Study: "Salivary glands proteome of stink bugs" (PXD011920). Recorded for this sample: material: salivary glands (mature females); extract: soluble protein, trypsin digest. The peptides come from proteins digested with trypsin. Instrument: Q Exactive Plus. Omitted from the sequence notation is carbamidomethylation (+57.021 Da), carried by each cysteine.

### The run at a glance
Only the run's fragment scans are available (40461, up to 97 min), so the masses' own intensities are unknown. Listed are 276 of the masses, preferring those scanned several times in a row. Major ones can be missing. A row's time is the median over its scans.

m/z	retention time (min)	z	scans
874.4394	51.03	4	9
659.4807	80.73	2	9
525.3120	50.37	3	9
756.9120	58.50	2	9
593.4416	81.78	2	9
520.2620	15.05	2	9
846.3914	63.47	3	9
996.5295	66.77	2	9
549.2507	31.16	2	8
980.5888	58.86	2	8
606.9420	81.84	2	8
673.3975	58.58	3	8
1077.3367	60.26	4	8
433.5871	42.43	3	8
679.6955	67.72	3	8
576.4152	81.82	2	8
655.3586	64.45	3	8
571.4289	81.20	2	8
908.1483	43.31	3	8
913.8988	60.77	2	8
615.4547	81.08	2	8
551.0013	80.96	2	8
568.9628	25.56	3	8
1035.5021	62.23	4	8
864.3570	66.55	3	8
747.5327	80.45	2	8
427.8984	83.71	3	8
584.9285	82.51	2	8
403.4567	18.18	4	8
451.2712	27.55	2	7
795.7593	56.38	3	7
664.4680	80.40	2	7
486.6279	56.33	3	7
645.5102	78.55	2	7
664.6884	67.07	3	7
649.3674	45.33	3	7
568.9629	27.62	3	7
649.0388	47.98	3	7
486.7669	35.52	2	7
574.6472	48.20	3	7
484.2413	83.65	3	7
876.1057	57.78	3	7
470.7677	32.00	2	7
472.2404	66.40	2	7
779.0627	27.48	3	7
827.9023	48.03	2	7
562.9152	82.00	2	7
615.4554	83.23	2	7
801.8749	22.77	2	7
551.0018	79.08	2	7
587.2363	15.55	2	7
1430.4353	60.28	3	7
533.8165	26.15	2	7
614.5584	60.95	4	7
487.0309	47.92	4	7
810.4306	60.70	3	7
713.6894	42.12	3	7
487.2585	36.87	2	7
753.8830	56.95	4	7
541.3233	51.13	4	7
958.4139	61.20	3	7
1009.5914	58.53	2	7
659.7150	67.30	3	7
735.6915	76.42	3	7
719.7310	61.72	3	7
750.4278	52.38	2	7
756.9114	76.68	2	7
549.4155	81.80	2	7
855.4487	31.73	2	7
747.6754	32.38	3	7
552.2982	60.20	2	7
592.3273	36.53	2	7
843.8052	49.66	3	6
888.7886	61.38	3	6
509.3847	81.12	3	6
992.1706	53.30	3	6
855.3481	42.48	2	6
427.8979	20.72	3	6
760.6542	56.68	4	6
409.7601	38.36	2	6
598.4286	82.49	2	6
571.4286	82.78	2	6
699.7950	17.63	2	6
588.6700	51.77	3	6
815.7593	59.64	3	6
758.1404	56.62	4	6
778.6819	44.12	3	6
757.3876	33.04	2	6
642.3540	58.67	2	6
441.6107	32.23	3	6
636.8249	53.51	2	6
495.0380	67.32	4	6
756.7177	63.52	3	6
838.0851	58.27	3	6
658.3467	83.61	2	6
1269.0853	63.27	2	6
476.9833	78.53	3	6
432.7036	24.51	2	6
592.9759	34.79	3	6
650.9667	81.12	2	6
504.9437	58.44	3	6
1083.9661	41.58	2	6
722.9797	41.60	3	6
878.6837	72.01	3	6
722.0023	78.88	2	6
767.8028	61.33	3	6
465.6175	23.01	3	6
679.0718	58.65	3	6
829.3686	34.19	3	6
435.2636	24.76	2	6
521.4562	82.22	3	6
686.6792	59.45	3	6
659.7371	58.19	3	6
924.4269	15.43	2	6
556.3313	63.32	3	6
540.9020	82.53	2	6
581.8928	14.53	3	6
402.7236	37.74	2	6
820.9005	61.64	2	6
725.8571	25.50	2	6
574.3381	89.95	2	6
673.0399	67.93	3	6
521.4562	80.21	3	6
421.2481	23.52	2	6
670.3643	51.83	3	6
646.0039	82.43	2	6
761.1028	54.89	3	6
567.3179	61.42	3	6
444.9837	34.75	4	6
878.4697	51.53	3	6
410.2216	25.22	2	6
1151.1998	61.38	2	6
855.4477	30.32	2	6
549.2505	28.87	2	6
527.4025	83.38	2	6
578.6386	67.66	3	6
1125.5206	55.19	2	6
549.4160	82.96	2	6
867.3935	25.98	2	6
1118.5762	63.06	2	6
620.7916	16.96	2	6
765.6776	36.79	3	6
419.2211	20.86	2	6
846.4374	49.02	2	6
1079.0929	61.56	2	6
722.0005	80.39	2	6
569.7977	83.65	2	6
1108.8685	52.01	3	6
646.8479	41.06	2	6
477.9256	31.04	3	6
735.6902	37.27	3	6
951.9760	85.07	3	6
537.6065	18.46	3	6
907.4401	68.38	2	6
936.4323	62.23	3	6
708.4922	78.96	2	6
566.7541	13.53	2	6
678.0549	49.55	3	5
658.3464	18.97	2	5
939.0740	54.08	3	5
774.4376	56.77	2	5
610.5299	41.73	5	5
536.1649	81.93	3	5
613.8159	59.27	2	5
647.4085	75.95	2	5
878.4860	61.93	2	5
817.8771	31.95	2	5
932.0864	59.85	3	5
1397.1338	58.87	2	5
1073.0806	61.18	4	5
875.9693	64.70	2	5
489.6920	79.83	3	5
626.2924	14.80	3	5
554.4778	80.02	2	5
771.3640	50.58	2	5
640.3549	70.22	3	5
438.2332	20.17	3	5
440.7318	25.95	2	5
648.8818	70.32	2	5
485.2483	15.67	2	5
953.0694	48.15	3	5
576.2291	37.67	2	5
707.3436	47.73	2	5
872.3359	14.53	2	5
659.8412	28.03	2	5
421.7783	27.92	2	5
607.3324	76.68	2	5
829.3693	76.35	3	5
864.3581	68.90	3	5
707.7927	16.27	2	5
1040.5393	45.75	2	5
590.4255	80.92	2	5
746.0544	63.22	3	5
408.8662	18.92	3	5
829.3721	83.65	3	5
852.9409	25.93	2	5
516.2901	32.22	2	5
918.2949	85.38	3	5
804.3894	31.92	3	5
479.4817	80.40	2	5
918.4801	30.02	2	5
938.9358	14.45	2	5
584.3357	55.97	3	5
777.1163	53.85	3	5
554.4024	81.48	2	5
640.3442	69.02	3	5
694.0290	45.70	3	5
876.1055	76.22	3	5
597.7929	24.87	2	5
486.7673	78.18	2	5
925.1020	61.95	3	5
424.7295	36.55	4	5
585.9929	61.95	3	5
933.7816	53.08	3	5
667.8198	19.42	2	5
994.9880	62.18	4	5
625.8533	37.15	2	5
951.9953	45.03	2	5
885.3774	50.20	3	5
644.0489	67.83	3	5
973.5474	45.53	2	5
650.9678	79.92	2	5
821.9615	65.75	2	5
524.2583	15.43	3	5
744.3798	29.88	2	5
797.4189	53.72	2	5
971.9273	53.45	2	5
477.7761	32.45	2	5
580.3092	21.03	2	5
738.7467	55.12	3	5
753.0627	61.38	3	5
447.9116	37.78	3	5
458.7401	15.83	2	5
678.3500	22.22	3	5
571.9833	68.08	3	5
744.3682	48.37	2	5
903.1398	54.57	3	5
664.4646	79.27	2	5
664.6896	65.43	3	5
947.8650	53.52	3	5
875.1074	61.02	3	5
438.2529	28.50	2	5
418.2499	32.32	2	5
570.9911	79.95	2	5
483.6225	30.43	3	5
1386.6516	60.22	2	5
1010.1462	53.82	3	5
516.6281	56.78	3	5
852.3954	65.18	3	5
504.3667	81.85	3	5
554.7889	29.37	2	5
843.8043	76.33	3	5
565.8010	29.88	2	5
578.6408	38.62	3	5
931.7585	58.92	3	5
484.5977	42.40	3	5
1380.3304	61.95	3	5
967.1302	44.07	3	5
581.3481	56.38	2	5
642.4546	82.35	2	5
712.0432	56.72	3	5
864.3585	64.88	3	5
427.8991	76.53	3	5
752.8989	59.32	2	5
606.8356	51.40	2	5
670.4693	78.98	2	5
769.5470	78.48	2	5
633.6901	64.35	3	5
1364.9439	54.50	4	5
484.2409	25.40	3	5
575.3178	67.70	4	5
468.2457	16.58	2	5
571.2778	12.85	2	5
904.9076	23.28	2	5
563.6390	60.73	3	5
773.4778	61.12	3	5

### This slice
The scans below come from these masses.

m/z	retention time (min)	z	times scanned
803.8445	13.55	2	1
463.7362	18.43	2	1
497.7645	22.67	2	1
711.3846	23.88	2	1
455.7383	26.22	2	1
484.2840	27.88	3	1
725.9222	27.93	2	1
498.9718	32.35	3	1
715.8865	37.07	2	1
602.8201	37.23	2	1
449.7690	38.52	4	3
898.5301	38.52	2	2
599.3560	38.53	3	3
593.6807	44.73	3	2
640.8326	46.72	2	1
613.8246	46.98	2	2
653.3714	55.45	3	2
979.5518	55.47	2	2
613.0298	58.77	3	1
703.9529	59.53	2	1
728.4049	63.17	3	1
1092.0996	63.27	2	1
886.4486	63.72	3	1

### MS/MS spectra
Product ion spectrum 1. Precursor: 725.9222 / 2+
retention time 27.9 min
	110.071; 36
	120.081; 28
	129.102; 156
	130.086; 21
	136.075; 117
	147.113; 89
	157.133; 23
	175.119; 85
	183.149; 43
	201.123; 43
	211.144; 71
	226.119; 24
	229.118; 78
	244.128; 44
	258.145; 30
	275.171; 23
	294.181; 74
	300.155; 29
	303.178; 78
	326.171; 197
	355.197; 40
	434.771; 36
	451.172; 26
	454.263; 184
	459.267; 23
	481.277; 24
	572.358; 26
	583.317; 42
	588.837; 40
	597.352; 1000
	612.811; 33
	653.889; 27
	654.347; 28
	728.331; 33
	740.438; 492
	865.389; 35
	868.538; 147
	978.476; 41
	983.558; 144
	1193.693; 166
Fragment annotation: 597.352 y11^2+; 740.438 y7; 326.171 PLD internal; 454.263 PLDK internal; 1193.693 y11; 868.538 y8; 983.558 y9; 229.118 LD internal; 303.178 y2; 211.144 IP internal; 244.128 DK internal; 183.149 IP-28 internal; 201.123 LD-28 internal; 583.317 b6; 355.197 b4; 588.837 y11-17^2+; 434.771 y8^2+; 258.145 b3; 653.889 y12^2+; 572.358 y5; 459.267 y4
Match: SGIPLDKPALGVNR[Methyl] (prob. 45%)

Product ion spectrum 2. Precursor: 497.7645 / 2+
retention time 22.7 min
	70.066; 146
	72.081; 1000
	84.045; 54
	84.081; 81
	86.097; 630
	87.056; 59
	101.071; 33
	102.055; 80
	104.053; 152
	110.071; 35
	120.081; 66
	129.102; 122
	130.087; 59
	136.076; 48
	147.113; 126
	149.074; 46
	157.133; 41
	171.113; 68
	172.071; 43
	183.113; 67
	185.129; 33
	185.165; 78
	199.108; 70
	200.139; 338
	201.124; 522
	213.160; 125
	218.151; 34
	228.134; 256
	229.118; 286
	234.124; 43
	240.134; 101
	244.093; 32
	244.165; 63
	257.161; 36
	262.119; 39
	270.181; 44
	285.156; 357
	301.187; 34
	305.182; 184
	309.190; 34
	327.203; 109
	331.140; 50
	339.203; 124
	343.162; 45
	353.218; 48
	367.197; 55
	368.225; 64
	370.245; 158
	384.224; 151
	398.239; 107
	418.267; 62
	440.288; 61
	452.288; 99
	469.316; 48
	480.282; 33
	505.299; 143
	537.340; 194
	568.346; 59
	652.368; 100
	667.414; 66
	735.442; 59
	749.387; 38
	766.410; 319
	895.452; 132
Fragment annotation: 72.081 immonium V; 86.097 immonium L/I; 201.124 a2; 200.139 y2-18; 766.410 y7; 229.118 b2; 305.182 y3; 505.299 y5; 895.452 y8; 147.113 y1; 129.102 y1-18; 652.368 y6; 84.081 immonium K-17; 102.055 immonium E; 120.081 immonium F; 418.267 y4; 130.087 y1-17; 87.056 immonium N; 84.045 immonium E-18; 343.162 b3; 234.124 NF-28 internal; 262.119 NF internal; 749.387 y7-17; 218.151 y2; 244.093 EN internal
Match: VENFSISAK (prob. 99%)

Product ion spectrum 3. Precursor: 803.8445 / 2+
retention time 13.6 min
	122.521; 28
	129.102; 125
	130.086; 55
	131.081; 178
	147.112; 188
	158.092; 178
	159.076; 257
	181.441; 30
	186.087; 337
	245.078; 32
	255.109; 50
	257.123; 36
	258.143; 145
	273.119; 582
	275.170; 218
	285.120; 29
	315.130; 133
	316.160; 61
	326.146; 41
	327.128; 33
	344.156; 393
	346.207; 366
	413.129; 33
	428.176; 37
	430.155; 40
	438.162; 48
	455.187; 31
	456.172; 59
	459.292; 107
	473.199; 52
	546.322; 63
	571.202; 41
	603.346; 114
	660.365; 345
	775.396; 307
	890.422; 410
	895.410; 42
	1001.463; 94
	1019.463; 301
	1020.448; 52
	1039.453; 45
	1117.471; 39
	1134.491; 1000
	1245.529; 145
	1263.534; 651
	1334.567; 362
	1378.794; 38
Fragment annotation: 1134.491 y11; 1263.534 y12; 273.119 b3; 890.422 y9; 344.156 b4; 346.207 y3; 1334.567 y13; 660.365 y7; 186.087 AN internal; 775.396 y8; 1019.463 y10; 159.076 b2; 275.170 y2; 147.112 y1; 131.081 a2; 158.092 AN-28 internal; 1245.529 y12-18; 258.143 y2-17; 315.130 NAE internal; 129.102 y1-18; 603.346 y6; 459.292 y4; 546.322 y5; 316.160 a4; 456.172 b5-17; 130.086 y1-17; 473.199 b5; 255.109 b3-18; 571.202 b6-17; 326.146 b4-18; 430.155 NAED internal; 1117.471 y11-17; 257.123 ANA internal; 327.128 b4-17; 245.078 ED internal; 455.187 b5-18
Match: SANAEDEDDGGSLAQK (prob. 99%)

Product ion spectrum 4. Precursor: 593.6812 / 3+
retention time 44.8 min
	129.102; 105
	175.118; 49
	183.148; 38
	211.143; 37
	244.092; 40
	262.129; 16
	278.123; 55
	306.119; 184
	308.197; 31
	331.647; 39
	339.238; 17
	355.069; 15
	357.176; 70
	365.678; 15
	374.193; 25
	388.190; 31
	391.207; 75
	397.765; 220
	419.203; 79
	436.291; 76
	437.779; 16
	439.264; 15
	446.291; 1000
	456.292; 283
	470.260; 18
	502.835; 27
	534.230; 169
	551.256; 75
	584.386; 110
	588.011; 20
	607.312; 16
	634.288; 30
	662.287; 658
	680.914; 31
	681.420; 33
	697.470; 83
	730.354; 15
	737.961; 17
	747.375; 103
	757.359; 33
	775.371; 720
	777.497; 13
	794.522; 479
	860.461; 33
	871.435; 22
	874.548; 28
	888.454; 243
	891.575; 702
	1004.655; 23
Fragment annotation: 446.291 y8^2+; 775.371 b7; 891.575 y8; 662.287 b6; 794.522 y7; 456.292 y4; 888.454 b8; 397.765 y7^2+; 306.119 b3; 534.230 b5; 584.386 y5; 747.375 a7; 697.470 y6; 419.203 b4; 436.291 PPLK internal; 391.207 a4; 357.176 LDQ internal; 278.123 a3; 175.118 y1; 244.092 DQ internal; 331.647 b6^2+; 183.148 LP-28 internal; 211.143 LP internal; 681.420 y12^2+ isotope; 757.359 b7-18; 860.461 a8; 308.197 LPP internal; 388.190 b7^2+; 680.914 y12^2+; 634.288 a6; 874.548 y8-17; 502.835 y9^2+; 1004.655 y9; 871.435 b8-17; 470.260 LDQL internal; 339.238 PLK internal; 437.779 y8-17^2+; 439.264 y4-17; 777.497 y7-17
Match: [Gln->pyro-Glu]-QGHLDQLLPPLKPLAR (prob. 99%)

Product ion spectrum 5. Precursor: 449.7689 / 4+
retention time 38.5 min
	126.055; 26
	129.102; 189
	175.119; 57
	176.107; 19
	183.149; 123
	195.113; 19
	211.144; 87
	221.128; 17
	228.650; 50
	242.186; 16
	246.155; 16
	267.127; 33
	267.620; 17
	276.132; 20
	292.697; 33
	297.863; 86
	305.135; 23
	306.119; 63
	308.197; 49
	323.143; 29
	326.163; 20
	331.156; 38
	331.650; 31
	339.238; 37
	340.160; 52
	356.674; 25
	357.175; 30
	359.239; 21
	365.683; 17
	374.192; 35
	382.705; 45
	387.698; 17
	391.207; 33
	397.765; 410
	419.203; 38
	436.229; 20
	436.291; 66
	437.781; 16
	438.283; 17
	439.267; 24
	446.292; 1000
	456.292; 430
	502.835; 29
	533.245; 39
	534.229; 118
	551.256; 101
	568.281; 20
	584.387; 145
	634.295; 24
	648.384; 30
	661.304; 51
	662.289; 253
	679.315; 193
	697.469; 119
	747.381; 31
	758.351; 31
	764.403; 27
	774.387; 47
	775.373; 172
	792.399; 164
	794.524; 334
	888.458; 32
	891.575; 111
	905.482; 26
Relative to scan 4, the neutral mass is about 17.02 Da heavier. The peaks in common include scan 4's y4, y5, y6, y7, y7^2+, y8, y8^2+ and y9^2+. Moved by the same mass, divided by the ion's charge: scan 4's b3 to 323.143, b4 to 436.229, b5 to 551.256, b6 to 679.315, b6^2+ to 340.160.
Fragment annotation: 446.292 y8^2+; 456.292 y4; 397.765 y7^2+; 794.524 y7; 662.289 b6-17; 679.315 b6; 775.373 b7-17; 792.399 b7; 584.387 y5; 183.149 LP-28 internal; 697.469 y6; 534.229 b5-17; 891.575 y8; 551.256 b5; 211.144 LP internal; 297.863 y8^3+; 436.291 PPLK internal; 306.119 b3-17; 175.119 y1; 340.160 b6^2+; 661.304 b6-18; 228.650 y4^2+; 308.197 LPP internal; 774.387 b7-18; 533.245 b5-18; 419.203 b4-17; 331.156 b6-18^2+; 339.238 PLK internal; 267.127 b5-18^2+; 292.697 y5^2+; 888.458 b8-17; 331.650 b6-17^2+; 357.175 LDQ internal; 502.835 y9^2+; 323.143 b3; 764.403 a7; 905.482 b8; 439.267 y4-17; 305.135 b3-18; 359.239 y3; 436.229 b4; 276.132 b5^2+; 195.113 PP internal; 438.283 y4-18; 387.698 b7-18^2+; 267.620 b5-17^2+; 242.186 LK internal; 437.781 y8-17^2+; 246.155 y2
Match: QGHLDQLLPPLKPLAR (prob. 99%)

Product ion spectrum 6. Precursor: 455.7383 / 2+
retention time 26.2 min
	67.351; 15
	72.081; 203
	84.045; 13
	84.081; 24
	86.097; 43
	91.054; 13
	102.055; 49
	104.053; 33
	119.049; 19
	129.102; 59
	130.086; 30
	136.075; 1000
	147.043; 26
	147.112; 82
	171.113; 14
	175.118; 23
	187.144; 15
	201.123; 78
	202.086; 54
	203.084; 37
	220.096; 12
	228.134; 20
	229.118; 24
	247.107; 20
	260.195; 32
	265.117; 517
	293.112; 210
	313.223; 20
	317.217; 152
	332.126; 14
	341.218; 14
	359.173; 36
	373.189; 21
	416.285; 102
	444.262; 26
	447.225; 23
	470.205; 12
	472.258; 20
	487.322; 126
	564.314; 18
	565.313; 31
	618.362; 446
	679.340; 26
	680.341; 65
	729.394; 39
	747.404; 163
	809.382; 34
Fragment annotation: 136.075 immonium Y; 265.117 a2; 618.362 y6; 293.112 b2; 72.081 immonium V; 747.404 y7; 317.217 y3; 487.322 y5; 416.285 y4; 147.112 y1; 129.102 y1-18; 102.055 immonium E; 86.097 immonium L/I; 729.394 y7-18; 203.084 MA internal; 359.173 MAVG internal; 104.053 immonium M; 260.195 y2; 130.086 y1-17; 84.081 immonium K-17; 447.225 precursor-17^2+; 228.134 AVG internal; 171.113 AV internal; 332.126 EMA internal; 341.218 AVGL internal; 84.045 immonium E-18
Match: YEMAVGLK (prob. 99%)

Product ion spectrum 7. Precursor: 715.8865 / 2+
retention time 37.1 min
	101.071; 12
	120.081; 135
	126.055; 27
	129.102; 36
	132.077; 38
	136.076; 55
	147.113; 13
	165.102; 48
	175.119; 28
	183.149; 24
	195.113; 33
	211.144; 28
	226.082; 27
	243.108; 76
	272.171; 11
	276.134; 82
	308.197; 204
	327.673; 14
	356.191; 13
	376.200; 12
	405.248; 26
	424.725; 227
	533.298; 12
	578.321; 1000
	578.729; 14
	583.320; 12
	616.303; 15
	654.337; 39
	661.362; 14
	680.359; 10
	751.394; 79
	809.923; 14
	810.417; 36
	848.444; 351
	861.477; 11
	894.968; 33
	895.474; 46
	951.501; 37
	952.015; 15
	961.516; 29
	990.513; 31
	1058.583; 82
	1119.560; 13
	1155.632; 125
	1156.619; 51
Fragment annotation: 578.321 y11^2+; 848.444 y8; 424.725 y8^2+; 308.197 PPL internal; 120.081 immonium F; 1155.632 y11; 1058.583 y10; 276.134 b2; 751.394 y7; 654.337 y6; 195.113 PP internal; 175.119 y1; 211.144 PL internal; 405.248 PPLP internal; 183.149 PL-28 internal; 327.673 y6^2+; 583.320 b5; 376.200 y7^2+; 101.071 immonium Q
Match: FQPPLPPPPPMGR (prob. 90%)

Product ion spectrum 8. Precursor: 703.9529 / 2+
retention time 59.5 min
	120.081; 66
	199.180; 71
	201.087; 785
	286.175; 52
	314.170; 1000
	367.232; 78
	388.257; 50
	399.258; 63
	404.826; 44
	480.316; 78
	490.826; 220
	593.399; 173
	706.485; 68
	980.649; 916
Fragment annotation: 314.170 b3; 980.649 y9; 201.087 b2; 490.826 y9^2+; 593.399 PGIVIL internal; 367.232 PGIV internal; 480.316 PGIVI internal; 286.175 a3; 388.257 y3
Match: AELIPGIVILLQK (prob. 90%)

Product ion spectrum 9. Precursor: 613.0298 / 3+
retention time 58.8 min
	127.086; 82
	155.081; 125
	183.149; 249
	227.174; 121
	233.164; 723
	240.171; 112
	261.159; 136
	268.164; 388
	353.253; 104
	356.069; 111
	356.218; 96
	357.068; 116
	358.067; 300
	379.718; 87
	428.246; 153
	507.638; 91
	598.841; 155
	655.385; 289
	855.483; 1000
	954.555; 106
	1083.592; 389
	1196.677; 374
Fragment annotation: 855.483 y7; 233.164 a2; 1083.592 y9; 268.164 LGP internal; 1196.677 y10; 655.385 y11^2+; 598.841 y10^2+; 428.246 y7^2+; 261.159 b2; 155.081 GP internal; 227.174 II internal; 954.555 y8; 356.218 IIE internal; 379.718 y6^2+; 127.086 GP-28 internal
Match: FLGPIIIEVPHFVSLR (prob. 90%)

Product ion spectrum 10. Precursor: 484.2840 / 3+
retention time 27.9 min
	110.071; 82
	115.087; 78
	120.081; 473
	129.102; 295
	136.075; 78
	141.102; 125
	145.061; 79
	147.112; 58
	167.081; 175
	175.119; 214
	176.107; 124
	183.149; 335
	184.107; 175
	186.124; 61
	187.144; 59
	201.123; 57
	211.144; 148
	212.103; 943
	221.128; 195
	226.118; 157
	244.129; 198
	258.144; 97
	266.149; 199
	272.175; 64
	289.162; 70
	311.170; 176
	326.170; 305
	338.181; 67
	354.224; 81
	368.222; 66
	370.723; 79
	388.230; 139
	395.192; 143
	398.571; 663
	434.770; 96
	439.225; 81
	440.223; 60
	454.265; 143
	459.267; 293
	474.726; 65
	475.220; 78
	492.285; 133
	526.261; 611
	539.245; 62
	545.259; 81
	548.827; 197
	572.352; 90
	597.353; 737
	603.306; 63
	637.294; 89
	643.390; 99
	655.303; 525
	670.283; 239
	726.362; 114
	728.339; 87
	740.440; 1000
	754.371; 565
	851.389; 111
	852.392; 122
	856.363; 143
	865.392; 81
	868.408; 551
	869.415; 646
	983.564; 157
Fragment annotation: -
Match: no reliable match

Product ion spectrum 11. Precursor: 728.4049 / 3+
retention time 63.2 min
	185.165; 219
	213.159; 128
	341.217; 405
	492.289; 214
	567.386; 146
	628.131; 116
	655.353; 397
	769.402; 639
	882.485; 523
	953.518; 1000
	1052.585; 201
Fragment annotation: 953.518 y8; 769.402 y6; 882.485 y7; 341.217 b3; 655.353 y5; 185.165 a2; 492.289 y4; 1052.585 y9; 567.386 b5; 213.159 b2
Match: VLQLINDYTAVALNYGIFR (prob. 90%)

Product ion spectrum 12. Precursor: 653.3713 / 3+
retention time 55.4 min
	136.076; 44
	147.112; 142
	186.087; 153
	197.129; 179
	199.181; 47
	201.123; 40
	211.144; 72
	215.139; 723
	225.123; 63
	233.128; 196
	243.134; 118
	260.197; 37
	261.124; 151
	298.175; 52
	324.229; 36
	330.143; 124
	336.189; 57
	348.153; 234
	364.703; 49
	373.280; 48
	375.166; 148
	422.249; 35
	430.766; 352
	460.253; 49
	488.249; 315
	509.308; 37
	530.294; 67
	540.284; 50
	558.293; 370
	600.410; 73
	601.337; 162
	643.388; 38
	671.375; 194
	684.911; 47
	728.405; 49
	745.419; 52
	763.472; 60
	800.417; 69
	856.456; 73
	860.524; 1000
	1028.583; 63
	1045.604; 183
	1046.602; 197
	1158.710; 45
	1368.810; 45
Fragment annotation: 860.524 y7; 215.139 a2; 558.293 PYSPL internal; 430.766 y7^2+; 488.249 PYNL internal; 348.153 PYS internal; 1046.602 y9 isotope; 233.128 PY-28 internal; 671.375 PYSPLL internal; 1045.604 y9; 601.337 PYNLI internal; 186.087 GQ internal; 261.124 PY internal; 375.166 PYN internal; 147.112 y1; 330.143 PYS-18 internal; 243.134 b2; 600.410 y5; 211.144 IP internal; 800.417 b7; 1028.583 y9-17; 225.123 b2-18; 763.472 y6; 298.175 SPL internal; 373.280 y3; 684.911 y12^2+; 1368.810 y12; 136.076 immonium Y; 260.197 y2; 509.308 PLLGQ internal; 324.229 PLL internal; 422.249 y7-17^2+
Match: EIPYSPLLGQPYNLIIK (prob. 99%)

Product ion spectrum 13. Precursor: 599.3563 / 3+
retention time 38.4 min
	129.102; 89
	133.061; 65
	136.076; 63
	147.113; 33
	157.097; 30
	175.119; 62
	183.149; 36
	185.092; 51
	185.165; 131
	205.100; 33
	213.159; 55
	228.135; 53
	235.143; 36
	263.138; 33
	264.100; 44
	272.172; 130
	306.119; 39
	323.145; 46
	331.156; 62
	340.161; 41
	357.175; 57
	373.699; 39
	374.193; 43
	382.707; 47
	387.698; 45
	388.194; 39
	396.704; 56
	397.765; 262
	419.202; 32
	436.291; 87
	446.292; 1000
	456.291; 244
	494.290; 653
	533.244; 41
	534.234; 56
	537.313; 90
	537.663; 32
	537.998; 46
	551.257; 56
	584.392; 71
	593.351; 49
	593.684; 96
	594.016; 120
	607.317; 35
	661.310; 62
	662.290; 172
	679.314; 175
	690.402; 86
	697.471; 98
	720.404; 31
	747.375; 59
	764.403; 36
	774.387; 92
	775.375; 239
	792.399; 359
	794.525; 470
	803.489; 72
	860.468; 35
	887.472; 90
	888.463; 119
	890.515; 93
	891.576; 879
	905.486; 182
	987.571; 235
Same neutral mass as scan 5, in a different charge state and at about the same time. Recurring here: scan 5's y1, y4, y5, y6, y7, y7^2+, y8 and y8^2+.
Fragment annotation: 446.292 y8^2+; 891.576 y8; 794.525 y7; 792.399 b7; 397.765 y7^2+; 456.291 y4; 775.375 b7-17; 905.486 b8; 679.314 b6; 662.290 b6-17; 594.016 precursor-17^3+ isotope; 888.463 b8-17; 697.471 y6; 593.684 precursor-17^3+; 774.387 b7-18; 887.472 b8-18; 436.291 PPLK internal; 584.392 y5; 661.310 b6-18; 175.119 y1; 331.156 b6-18^2+; 357.175 LDQ internal; 396.704 b7^2+; 551.257 b5; 534.234 b5-17; 593.351 precursor-18^3+; 537.998 y14^3+ isotope; 323.145 b3; 387.698 b7-18^2+; 533.244 b5-18; 340.161 b6^2+; 306.119 b3-17; 388.194 b7-17^2+; 764.403 a7; 419.202 b4-17; 537.663 y14^3+
Match: QGHLDQLLPPLKPLAR (prob. 99%)

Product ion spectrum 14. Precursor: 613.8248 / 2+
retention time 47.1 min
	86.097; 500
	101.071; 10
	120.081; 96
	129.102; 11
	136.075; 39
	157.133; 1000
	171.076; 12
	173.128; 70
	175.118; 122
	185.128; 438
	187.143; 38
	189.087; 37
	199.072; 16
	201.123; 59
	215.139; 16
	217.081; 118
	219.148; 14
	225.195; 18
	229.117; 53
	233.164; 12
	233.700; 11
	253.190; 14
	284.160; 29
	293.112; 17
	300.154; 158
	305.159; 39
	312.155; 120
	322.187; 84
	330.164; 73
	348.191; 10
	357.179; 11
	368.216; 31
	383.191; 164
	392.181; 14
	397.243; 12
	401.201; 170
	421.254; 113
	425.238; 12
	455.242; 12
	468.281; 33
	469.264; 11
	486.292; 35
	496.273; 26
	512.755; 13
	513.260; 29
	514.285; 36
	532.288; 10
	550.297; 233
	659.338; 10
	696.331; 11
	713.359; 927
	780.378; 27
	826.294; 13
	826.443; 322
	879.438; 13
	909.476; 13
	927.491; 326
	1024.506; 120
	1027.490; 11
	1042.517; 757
Fragment annotation: 157.133 a2; 713.359 y5; 1042.517 y8; 86.097 immonium L/I; 185.128 b2; 927.491 y7; 826.443 y6; 550.297 y4; 401.201 b4; 383.191 b4-18; 300.154 b3; 175.118 y1; 1024.506 y8-18; 312.155 LDT-18 internal; 217.081 DT internal; 421.254 y3; 120.081 immonium F; 322.187 y2; 330.164 LDT internal; 201.123 LD-28 internal; 229.117 LD internal; 136.075 immonium Y; 305.159 y2-17; 187.143 TL-28 internal; 189.087 DT-28 internal; 514.285 b5; 486.292 a5; 496.273 b5-18; 293.112 YE internal; 215.139 TL internal; 199.072 DT-18 internal; 392.181 YEV internal; 909.476 y7-18; 512.755 y8-18^2+; 455.242 y7-18^2+; 696.331 y5-17; 357.179 y5^2+; 659.338 b6-18; 532.288 y4-18
Match: ALDTLYEVFR (prob. 99%)

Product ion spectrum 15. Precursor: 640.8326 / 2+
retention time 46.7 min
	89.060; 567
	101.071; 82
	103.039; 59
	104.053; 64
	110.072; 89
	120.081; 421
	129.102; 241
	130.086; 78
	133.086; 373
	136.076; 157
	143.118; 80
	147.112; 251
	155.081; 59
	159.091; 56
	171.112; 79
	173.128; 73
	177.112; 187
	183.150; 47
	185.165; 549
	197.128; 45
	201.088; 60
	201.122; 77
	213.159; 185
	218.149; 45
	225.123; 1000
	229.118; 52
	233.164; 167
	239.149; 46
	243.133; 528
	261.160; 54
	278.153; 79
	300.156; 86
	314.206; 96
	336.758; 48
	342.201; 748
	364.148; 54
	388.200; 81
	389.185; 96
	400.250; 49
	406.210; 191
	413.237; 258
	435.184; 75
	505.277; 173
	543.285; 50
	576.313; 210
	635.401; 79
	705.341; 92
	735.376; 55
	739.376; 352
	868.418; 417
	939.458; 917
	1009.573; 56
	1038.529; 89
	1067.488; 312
Fragment annotation: 225.123 b2-18; 939.458 y8; 342.201 b3; 185.165 LV-28 internal; 243.133 b2; 868.418 y7; 739.376 y6; 413.237 b4; 147.112 y1; 129.102 y1-18; 576.313 y5; 406.210 y3; 213.159 LV internal; 505.277 y4; 136.076 immonium Y; 314.206 a3; 389.185 y3-17; 705.341 b6; 1038.529 y9; 300.156 VAE internal; 101.071 immonium Q; 388.200 y3-18; 143.118 VA-28 internal; 171.112 VA internal; 278.153 y2; 130.086 y1-17; 435.184 AEYA internal; 104.053 immonium M; 201.088 AE internal; 364.148 AEY internal
Match: [Acetyl]-SLVAEYAVQMK (prob. 99%)

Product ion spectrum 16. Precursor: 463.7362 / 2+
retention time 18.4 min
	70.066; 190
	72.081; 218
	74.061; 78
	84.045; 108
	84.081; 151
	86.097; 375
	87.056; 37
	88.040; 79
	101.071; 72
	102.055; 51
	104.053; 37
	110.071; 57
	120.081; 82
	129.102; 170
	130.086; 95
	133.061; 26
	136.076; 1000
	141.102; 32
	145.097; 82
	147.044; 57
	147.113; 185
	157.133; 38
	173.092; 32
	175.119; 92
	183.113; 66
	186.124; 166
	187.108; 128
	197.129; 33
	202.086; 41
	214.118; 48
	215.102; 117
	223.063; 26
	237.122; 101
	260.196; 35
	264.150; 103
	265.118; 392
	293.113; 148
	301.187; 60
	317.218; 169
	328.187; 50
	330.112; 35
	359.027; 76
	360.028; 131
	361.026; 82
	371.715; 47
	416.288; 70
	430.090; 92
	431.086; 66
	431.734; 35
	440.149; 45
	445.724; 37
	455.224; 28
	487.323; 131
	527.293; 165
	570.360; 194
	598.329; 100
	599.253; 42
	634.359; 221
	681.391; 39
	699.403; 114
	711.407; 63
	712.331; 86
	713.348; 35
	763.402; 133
Against scan 6, the neutral mass is about 16.00 Da heavier. The peaks in common include that scan's b2, y1, y2, y3, y4 and y5. Moved by the same mass: that scan's y6 to 634.359, y7 to 763.402.
Fragment annotation: 136.076 immonium Y; 265.118 a2; 86.097 immonium L/I; 634.359 y6; 72.081 immonium V; 570.360 y6-64; 147.113 y1; 129.102 y1-18; 317.218 y3; 84.081 immonium K-17; 293.113 b2; 763.402 y7; 487.323 y5; 699.403 y7-64; 84.045 immonium E-18; 130.086 y1-17; 416.288 y4; 102.055 immonium E; 440.149 b3; 104.053 immonium M; 260.196 y2; 431.734 precursor-64^2+; 455.224 precursor-17^2+
Match: YEM[Oxidation]AVGLK (prob. 99%)

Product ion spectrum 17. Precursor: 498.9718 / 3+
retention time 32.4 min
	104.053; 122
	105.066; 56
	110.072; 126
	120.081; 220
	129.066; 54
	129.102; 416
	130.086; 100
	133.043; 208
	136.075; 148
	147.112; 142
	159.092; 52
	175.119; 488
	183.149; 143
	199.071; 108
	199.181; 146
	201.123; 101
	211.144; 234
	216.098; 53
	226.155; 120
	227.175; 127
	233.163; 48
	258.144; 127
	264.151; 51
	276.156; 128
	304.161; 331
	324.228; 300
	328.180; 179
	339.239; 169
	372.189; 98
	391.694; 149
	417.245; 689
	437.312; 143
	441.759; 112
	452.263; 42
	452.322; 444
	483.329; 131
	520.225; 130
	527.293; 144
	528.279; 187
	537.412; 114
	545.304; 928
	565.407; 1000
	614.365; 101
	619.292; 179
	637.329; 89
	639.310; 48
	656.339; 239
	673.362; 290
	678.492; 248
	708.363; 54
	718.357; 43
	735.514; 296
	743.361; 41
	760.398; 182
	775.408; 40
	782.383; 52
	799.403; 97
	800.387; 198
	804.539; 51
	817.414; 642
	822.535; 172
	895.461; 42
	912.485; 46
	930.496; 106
Fragment annotation: 565.407 b5; 545.304 y4; 417.245 y3; 817.414 y7; 175.119 y1; 452.322 b4; 304.161 y2; 324.228 PLI internal; 735.514 b7; 673.362 y5; 678.492 b6; 656.339 y5-17; 211.144 PL internal; 800.387 y7-17; 528.279 y4-17; 760.398 y6; 328.180 y5-18^2+; 339.239 b3; 199.181 LI-28 internal; 527.293 y4-18; 183.149 PL-28 internal; 437.312 PLII internal; 227.175 LI internal; 258.144 LGS internal; 226.155 b2; 537.412 a5; 930.496 y8; 372.189 y6-17^2+; 799.403 y7-18; 105.066 b2-17^2+; 216.098 SQ internal; 804.539 b8-18; 264.151 y4-18^2+; 912.485 y8-18; 743.361 y6-17
Match: KPLIILGSQQLER (prob. 99%)

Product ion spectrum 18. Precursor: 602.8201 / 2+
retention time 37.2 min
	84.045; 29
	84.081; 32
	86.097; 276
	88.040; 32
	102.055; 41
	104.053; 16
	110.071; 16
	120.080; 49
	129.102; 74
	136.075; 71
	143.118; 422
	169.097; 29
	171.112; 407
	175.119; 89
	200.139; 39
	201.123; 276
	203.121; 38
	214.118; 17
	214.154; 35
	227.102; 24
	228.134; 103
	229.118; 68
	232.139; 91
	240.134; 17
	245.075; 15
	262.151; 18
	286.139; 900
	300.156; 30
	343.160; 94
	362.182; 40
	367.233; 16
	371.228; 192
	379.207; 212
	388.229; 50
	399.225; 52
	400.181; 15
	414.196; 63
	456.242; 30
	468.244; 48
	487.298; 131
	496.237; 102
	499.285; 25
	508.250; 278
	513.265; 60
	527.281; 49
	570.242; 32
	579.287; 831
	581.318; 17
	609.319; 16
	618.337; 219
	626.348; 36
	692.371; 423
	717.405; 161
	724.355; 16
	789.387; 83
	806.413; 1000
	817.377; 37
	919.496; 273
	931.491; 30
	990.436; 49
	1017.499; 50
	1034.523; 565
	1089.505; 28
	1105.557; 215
Fragment annotation: -
Match: no reliable match

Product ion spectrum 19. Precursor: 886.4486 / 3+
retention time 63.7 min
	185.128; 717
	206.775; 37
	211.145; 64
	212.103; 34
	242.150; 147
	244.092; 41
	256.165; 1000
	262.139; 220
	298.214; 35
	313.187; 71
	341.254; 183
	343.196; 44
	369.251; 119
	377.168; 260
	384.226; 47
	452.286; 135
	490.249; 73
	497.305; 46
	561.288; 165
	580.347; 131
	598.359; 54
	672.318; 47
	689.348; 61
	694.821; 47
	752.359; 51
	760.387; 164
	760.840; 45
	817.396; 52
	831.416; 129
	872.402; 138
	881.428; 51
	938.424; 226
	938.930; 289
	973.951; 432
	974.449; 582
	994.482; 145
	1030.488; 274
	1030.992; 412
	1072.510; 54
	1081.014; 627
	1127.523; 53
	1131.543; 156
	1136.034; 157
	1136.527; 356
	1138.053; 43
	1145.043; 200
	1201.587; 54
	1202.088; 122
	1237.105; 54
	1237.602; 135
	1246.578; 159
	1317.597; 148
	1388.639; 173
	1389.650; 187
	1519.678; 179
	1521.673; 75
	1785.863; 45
Fragment annotation: 256.165 b3; 185.128 b2; 1081.014 y20^2+; 974.449 y18^2+ isotope; 973.951 y18^2+; 1030.992 y19^2+ isotope; 1136.527 y21-17^2+; 938.930 y17^2+ isotope; 1030.488 y19^2+; 377.168 y3; 938.424 y17^2+; 262.139 y2; 1145.043 y21^2+; 1389.650 y13 isotope; 341.254 a4; 1519.678 y14; 1388.639 y13; 561.288 y5; 760.387 y7; 1246.578 y11; 1136.034 y21-18^2+; 1131.543 y10; 1317.597 y12; 242.150 LQ internal; 994.482 y9; 872.402 y16-17^2+; 1237.602 y23^2+ isotope; 580.347 b6-18; 831.416 y8; 1202.088 y22^2+ isotope; 369.251 b4; 490.249 y4; 313.187 ALQ internal; 689.348 y6; 1201.587 y22^2+; 1237.105 y23^2+; 1072.510 y20-17^2+; 598.359 b6; 672.318 y6-17; 384.226 AALQ internal; 694.821 y13^2+; 497.305 b5; 343.196 LQT internal; 244.092 DQ internal
Match: IAALQTLADQLMAADHYAAQAIDDK (prob. 99%)

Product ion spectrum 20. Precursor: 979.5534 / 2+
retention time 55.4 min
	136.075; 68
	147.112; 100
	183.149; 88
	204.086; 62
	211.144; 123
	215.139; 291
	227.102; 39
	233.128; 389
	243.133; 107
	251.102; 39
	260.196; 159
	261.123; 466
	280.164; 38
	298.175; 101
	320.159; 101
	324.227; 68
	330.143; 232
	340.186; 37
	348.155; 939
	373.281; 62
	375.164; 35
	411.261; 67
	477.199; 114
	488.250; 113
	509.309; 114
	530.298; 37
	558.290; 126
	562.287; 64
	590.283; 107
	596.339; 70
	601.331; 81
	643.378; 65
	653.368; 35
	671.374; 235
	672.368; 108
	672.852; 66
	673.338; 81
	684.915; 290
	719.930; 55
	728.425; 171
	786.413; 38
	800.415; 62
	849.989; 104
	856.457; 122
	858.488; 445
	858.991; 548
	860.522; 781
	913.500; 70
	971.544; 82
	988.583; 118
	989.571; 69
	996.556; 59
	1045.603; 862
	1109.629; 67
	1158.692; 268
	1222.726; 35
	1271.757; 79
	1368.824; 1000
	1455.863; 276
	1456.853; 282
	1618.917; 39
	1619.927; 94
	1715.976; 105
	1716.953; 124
The same neutral mass as scan 12, in a different charge state and at about the same time. Shared peaks include scan 12's b7, y1, y2, y3, y7, y9, y12 and y12^2+.
Fragment annotation: 1368.824 y12; 348.155 PYS internal; 1045.603 y9; 860.522 y7; 858.991 y15^2+ isotope; 261.123 PY internal; 858.488 y15^2+; 233.128 PY-28 internal; 215.139 a2; 684.915 y12^2+; 1455.863 y13; 1158.692 y10; 671.374 PYSPLL internal; 330.143 PYS-18 internal; 728.425 y13^2+; 260.196 y2; 558.290 PYSPL internal; 211.144 IP internal; 988.583 y8; 509.309 PLLGQ internal; 488.250 PYNL internal; 590.283 b5; 243.133 b2; 1715.976 y15; 298.175 SPL internal; 147.112 y1; 183.149 IP-28 internal; 971.544 y8-17; 601.331 PYNLI internal; 1271.757 y11; 913.500 b8; 324.227 PLL internal; 136.075 immonium Y; 411.261 SPLL internal; 562.287 a5; 800.415 b7; 373.281 y3; 251.102 YS internal; 1618.917 y14; 280.164 SPL-18 internal; 340.186 b3; 375.164 PYN internal
Match: EIPYSPLLGQPYNLIIK (prob. 98%)

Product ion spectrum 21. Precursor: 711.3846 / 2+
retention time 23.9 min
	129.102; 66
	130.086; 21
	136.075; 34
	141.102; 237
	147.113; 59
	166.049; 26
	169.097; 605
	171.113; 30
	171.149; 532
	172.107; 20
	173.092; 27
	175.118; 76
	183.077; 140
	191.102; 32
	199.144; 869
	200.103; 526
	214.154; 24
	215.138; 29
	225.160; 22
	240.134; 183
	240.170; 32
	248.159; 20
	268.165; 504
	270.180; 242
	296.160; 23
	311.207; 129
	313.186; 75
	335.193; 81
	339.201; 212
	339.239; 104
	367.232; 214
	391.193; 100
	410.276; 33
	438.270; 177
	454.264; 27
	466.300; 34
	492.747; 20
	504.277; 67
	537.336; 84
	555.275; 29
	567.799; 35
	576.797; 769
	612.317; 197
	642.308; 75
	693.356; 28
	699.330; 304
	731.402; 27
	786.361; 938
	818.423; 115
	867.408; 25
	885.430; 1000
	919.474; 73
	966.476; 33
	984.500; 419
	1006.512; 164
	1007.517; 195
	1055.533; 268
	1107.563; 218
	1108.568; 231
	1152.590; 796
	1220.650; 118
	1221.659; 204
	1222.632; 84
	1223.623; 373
Fragment annotation: 200.103 b2; 1108.568 y10 isotope; 1107.563 y10; 1221.659 y11 isotope; 1007.517 y9 isotope; 1006.512 y9; 183.077 b2-17; 1220.650 y11; 391.193 y3; 175.118 y1; 313.186 b3; 919.474 y8; 504.277 y4; 731.402 y6; 296.160 b3-17; 172.107 a2
Match: AQLTSTSQVLSER with an M+2 precursor (prob. 90%)

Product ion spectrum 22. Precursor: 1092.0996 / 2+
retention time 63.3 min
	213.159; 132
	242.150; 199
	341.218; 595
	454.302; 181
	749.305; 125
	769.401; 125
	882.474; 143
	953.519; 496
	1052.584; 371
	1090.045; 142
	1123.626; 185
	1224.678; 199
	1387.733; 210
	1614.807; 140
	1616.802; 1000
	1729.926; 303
Same neutral mass as scan 11, in a different charge state and at about the same time. Recurring here: that scan's b2, b3, y6, y7, y8 and y9.
Fragment annotation: 1616.802 y14; 341.218 b3; 953.519 y8; 1052.584 y9; 1387.733 y12; 242.150 LQ internal; 1224.678 y11; 1123.626 y10; 454.302 b4; 882.474 y7; 213.159 b2; 769.401 y6
Match: VLQLINDYTAVALNYGIFR (prob. 99%)

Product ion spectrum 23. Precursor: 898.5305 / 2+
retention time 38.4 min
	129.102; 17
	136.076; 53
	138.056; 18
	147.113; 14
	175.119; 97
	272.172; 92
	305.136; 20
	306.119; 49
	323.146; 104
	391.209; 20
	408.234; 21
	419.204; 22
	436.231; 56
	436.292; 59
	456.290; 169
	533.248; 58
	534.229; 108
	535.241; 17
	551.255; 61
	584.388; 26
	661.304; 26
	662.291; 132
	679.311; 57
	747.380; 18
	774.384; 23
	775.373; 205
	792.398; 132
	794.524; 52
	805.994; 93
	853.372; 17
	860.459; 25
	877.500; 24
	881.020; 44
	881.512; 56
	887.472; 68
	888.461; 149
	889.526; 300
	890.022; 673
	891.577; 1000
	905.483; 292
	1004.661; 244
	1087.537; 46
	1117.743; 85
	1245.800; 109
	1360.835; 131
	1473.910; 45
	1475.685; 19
The same neutral mass as scan 5, in a different charge state and at about the same time. The peaks in common include that scan's b6, b7, b8, y1, y4, y5, y7 and y8.
Fragment annotation: 891.577 y8; 890.022 precursor-17^2+; 889.526 precursor-18^2+; 905.483 b8; 1004.661 y9; 775.373 b7-17; 456.290 y4; 888.461 b8-17; 662.291 b6-17; 792.398 b7; 1360.835 y12; 1245.800 y11; 534.229 b5-17; 323.146 b3; 175.119 y1; 805.994 y14^2+; 1117.743 y10; 887.472 b8-18; 551.255 b5; 436.292 PPLK internal; 533.248 b5-18; 679.311 b6; 436.231 b4; 794.524 y7; 306.119 b3-17; 1473.910 y13; 584.388 y5; 661.304 b6-18; 774.384 b7-18; 419.204 b4-17; 408.234 a4; 305.136 b3-18
Match: QGHLDQLLPPLKPLAR (prob. 99%)

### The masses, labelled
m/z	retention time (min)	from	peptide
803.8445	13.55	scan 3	SANAEDEDDGGSLAQK
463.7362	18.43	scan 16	YEM[Oxidation]AVGLK
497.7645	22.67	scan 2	VENFSISAK
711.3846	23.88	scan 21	AQLTSTSQVLSER with an M+2 precursor
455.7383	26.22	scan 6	YEMAVGLK
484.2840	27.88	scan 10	unknown
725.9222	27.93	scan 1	SGIPLDKPALGVNR[Methyl] (only a guess)
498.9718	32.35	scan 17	KPLIILGSQQLER
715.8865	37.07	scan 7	FQPPLPPPPPMGR
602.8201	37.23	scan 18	unknown
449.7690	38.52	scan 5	QGHLDQLLPPLKPLAR
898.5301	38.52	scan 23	QGHLDQLLPPLKPLAR
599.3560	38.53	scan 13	QGHLDQLLPPLKPLAR
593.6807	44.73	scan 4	[Gln->pyro-Glu]-QGHLDQLLPPLKPLAR
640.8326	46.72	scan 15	[Acetyl]-SLVAEYAVQMK
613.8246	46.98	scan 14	ALDTLYEVFR
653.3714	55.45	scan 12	EIPYSPLLGQPYNLIIK
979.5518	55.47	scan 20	EIPYSPLLGQPYNLIIK
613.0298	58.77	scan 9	FLGPIIIEVPHFVSLR
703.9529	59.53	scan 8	AELIPGIVILLQK
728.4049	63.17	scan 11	VLQLINDYTAVALNYGIFR
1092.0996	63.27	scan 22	VLQLINDYTAVALNYGIFR
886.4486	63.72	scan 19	IAALQTLADQLMAADHYAAQAIDDK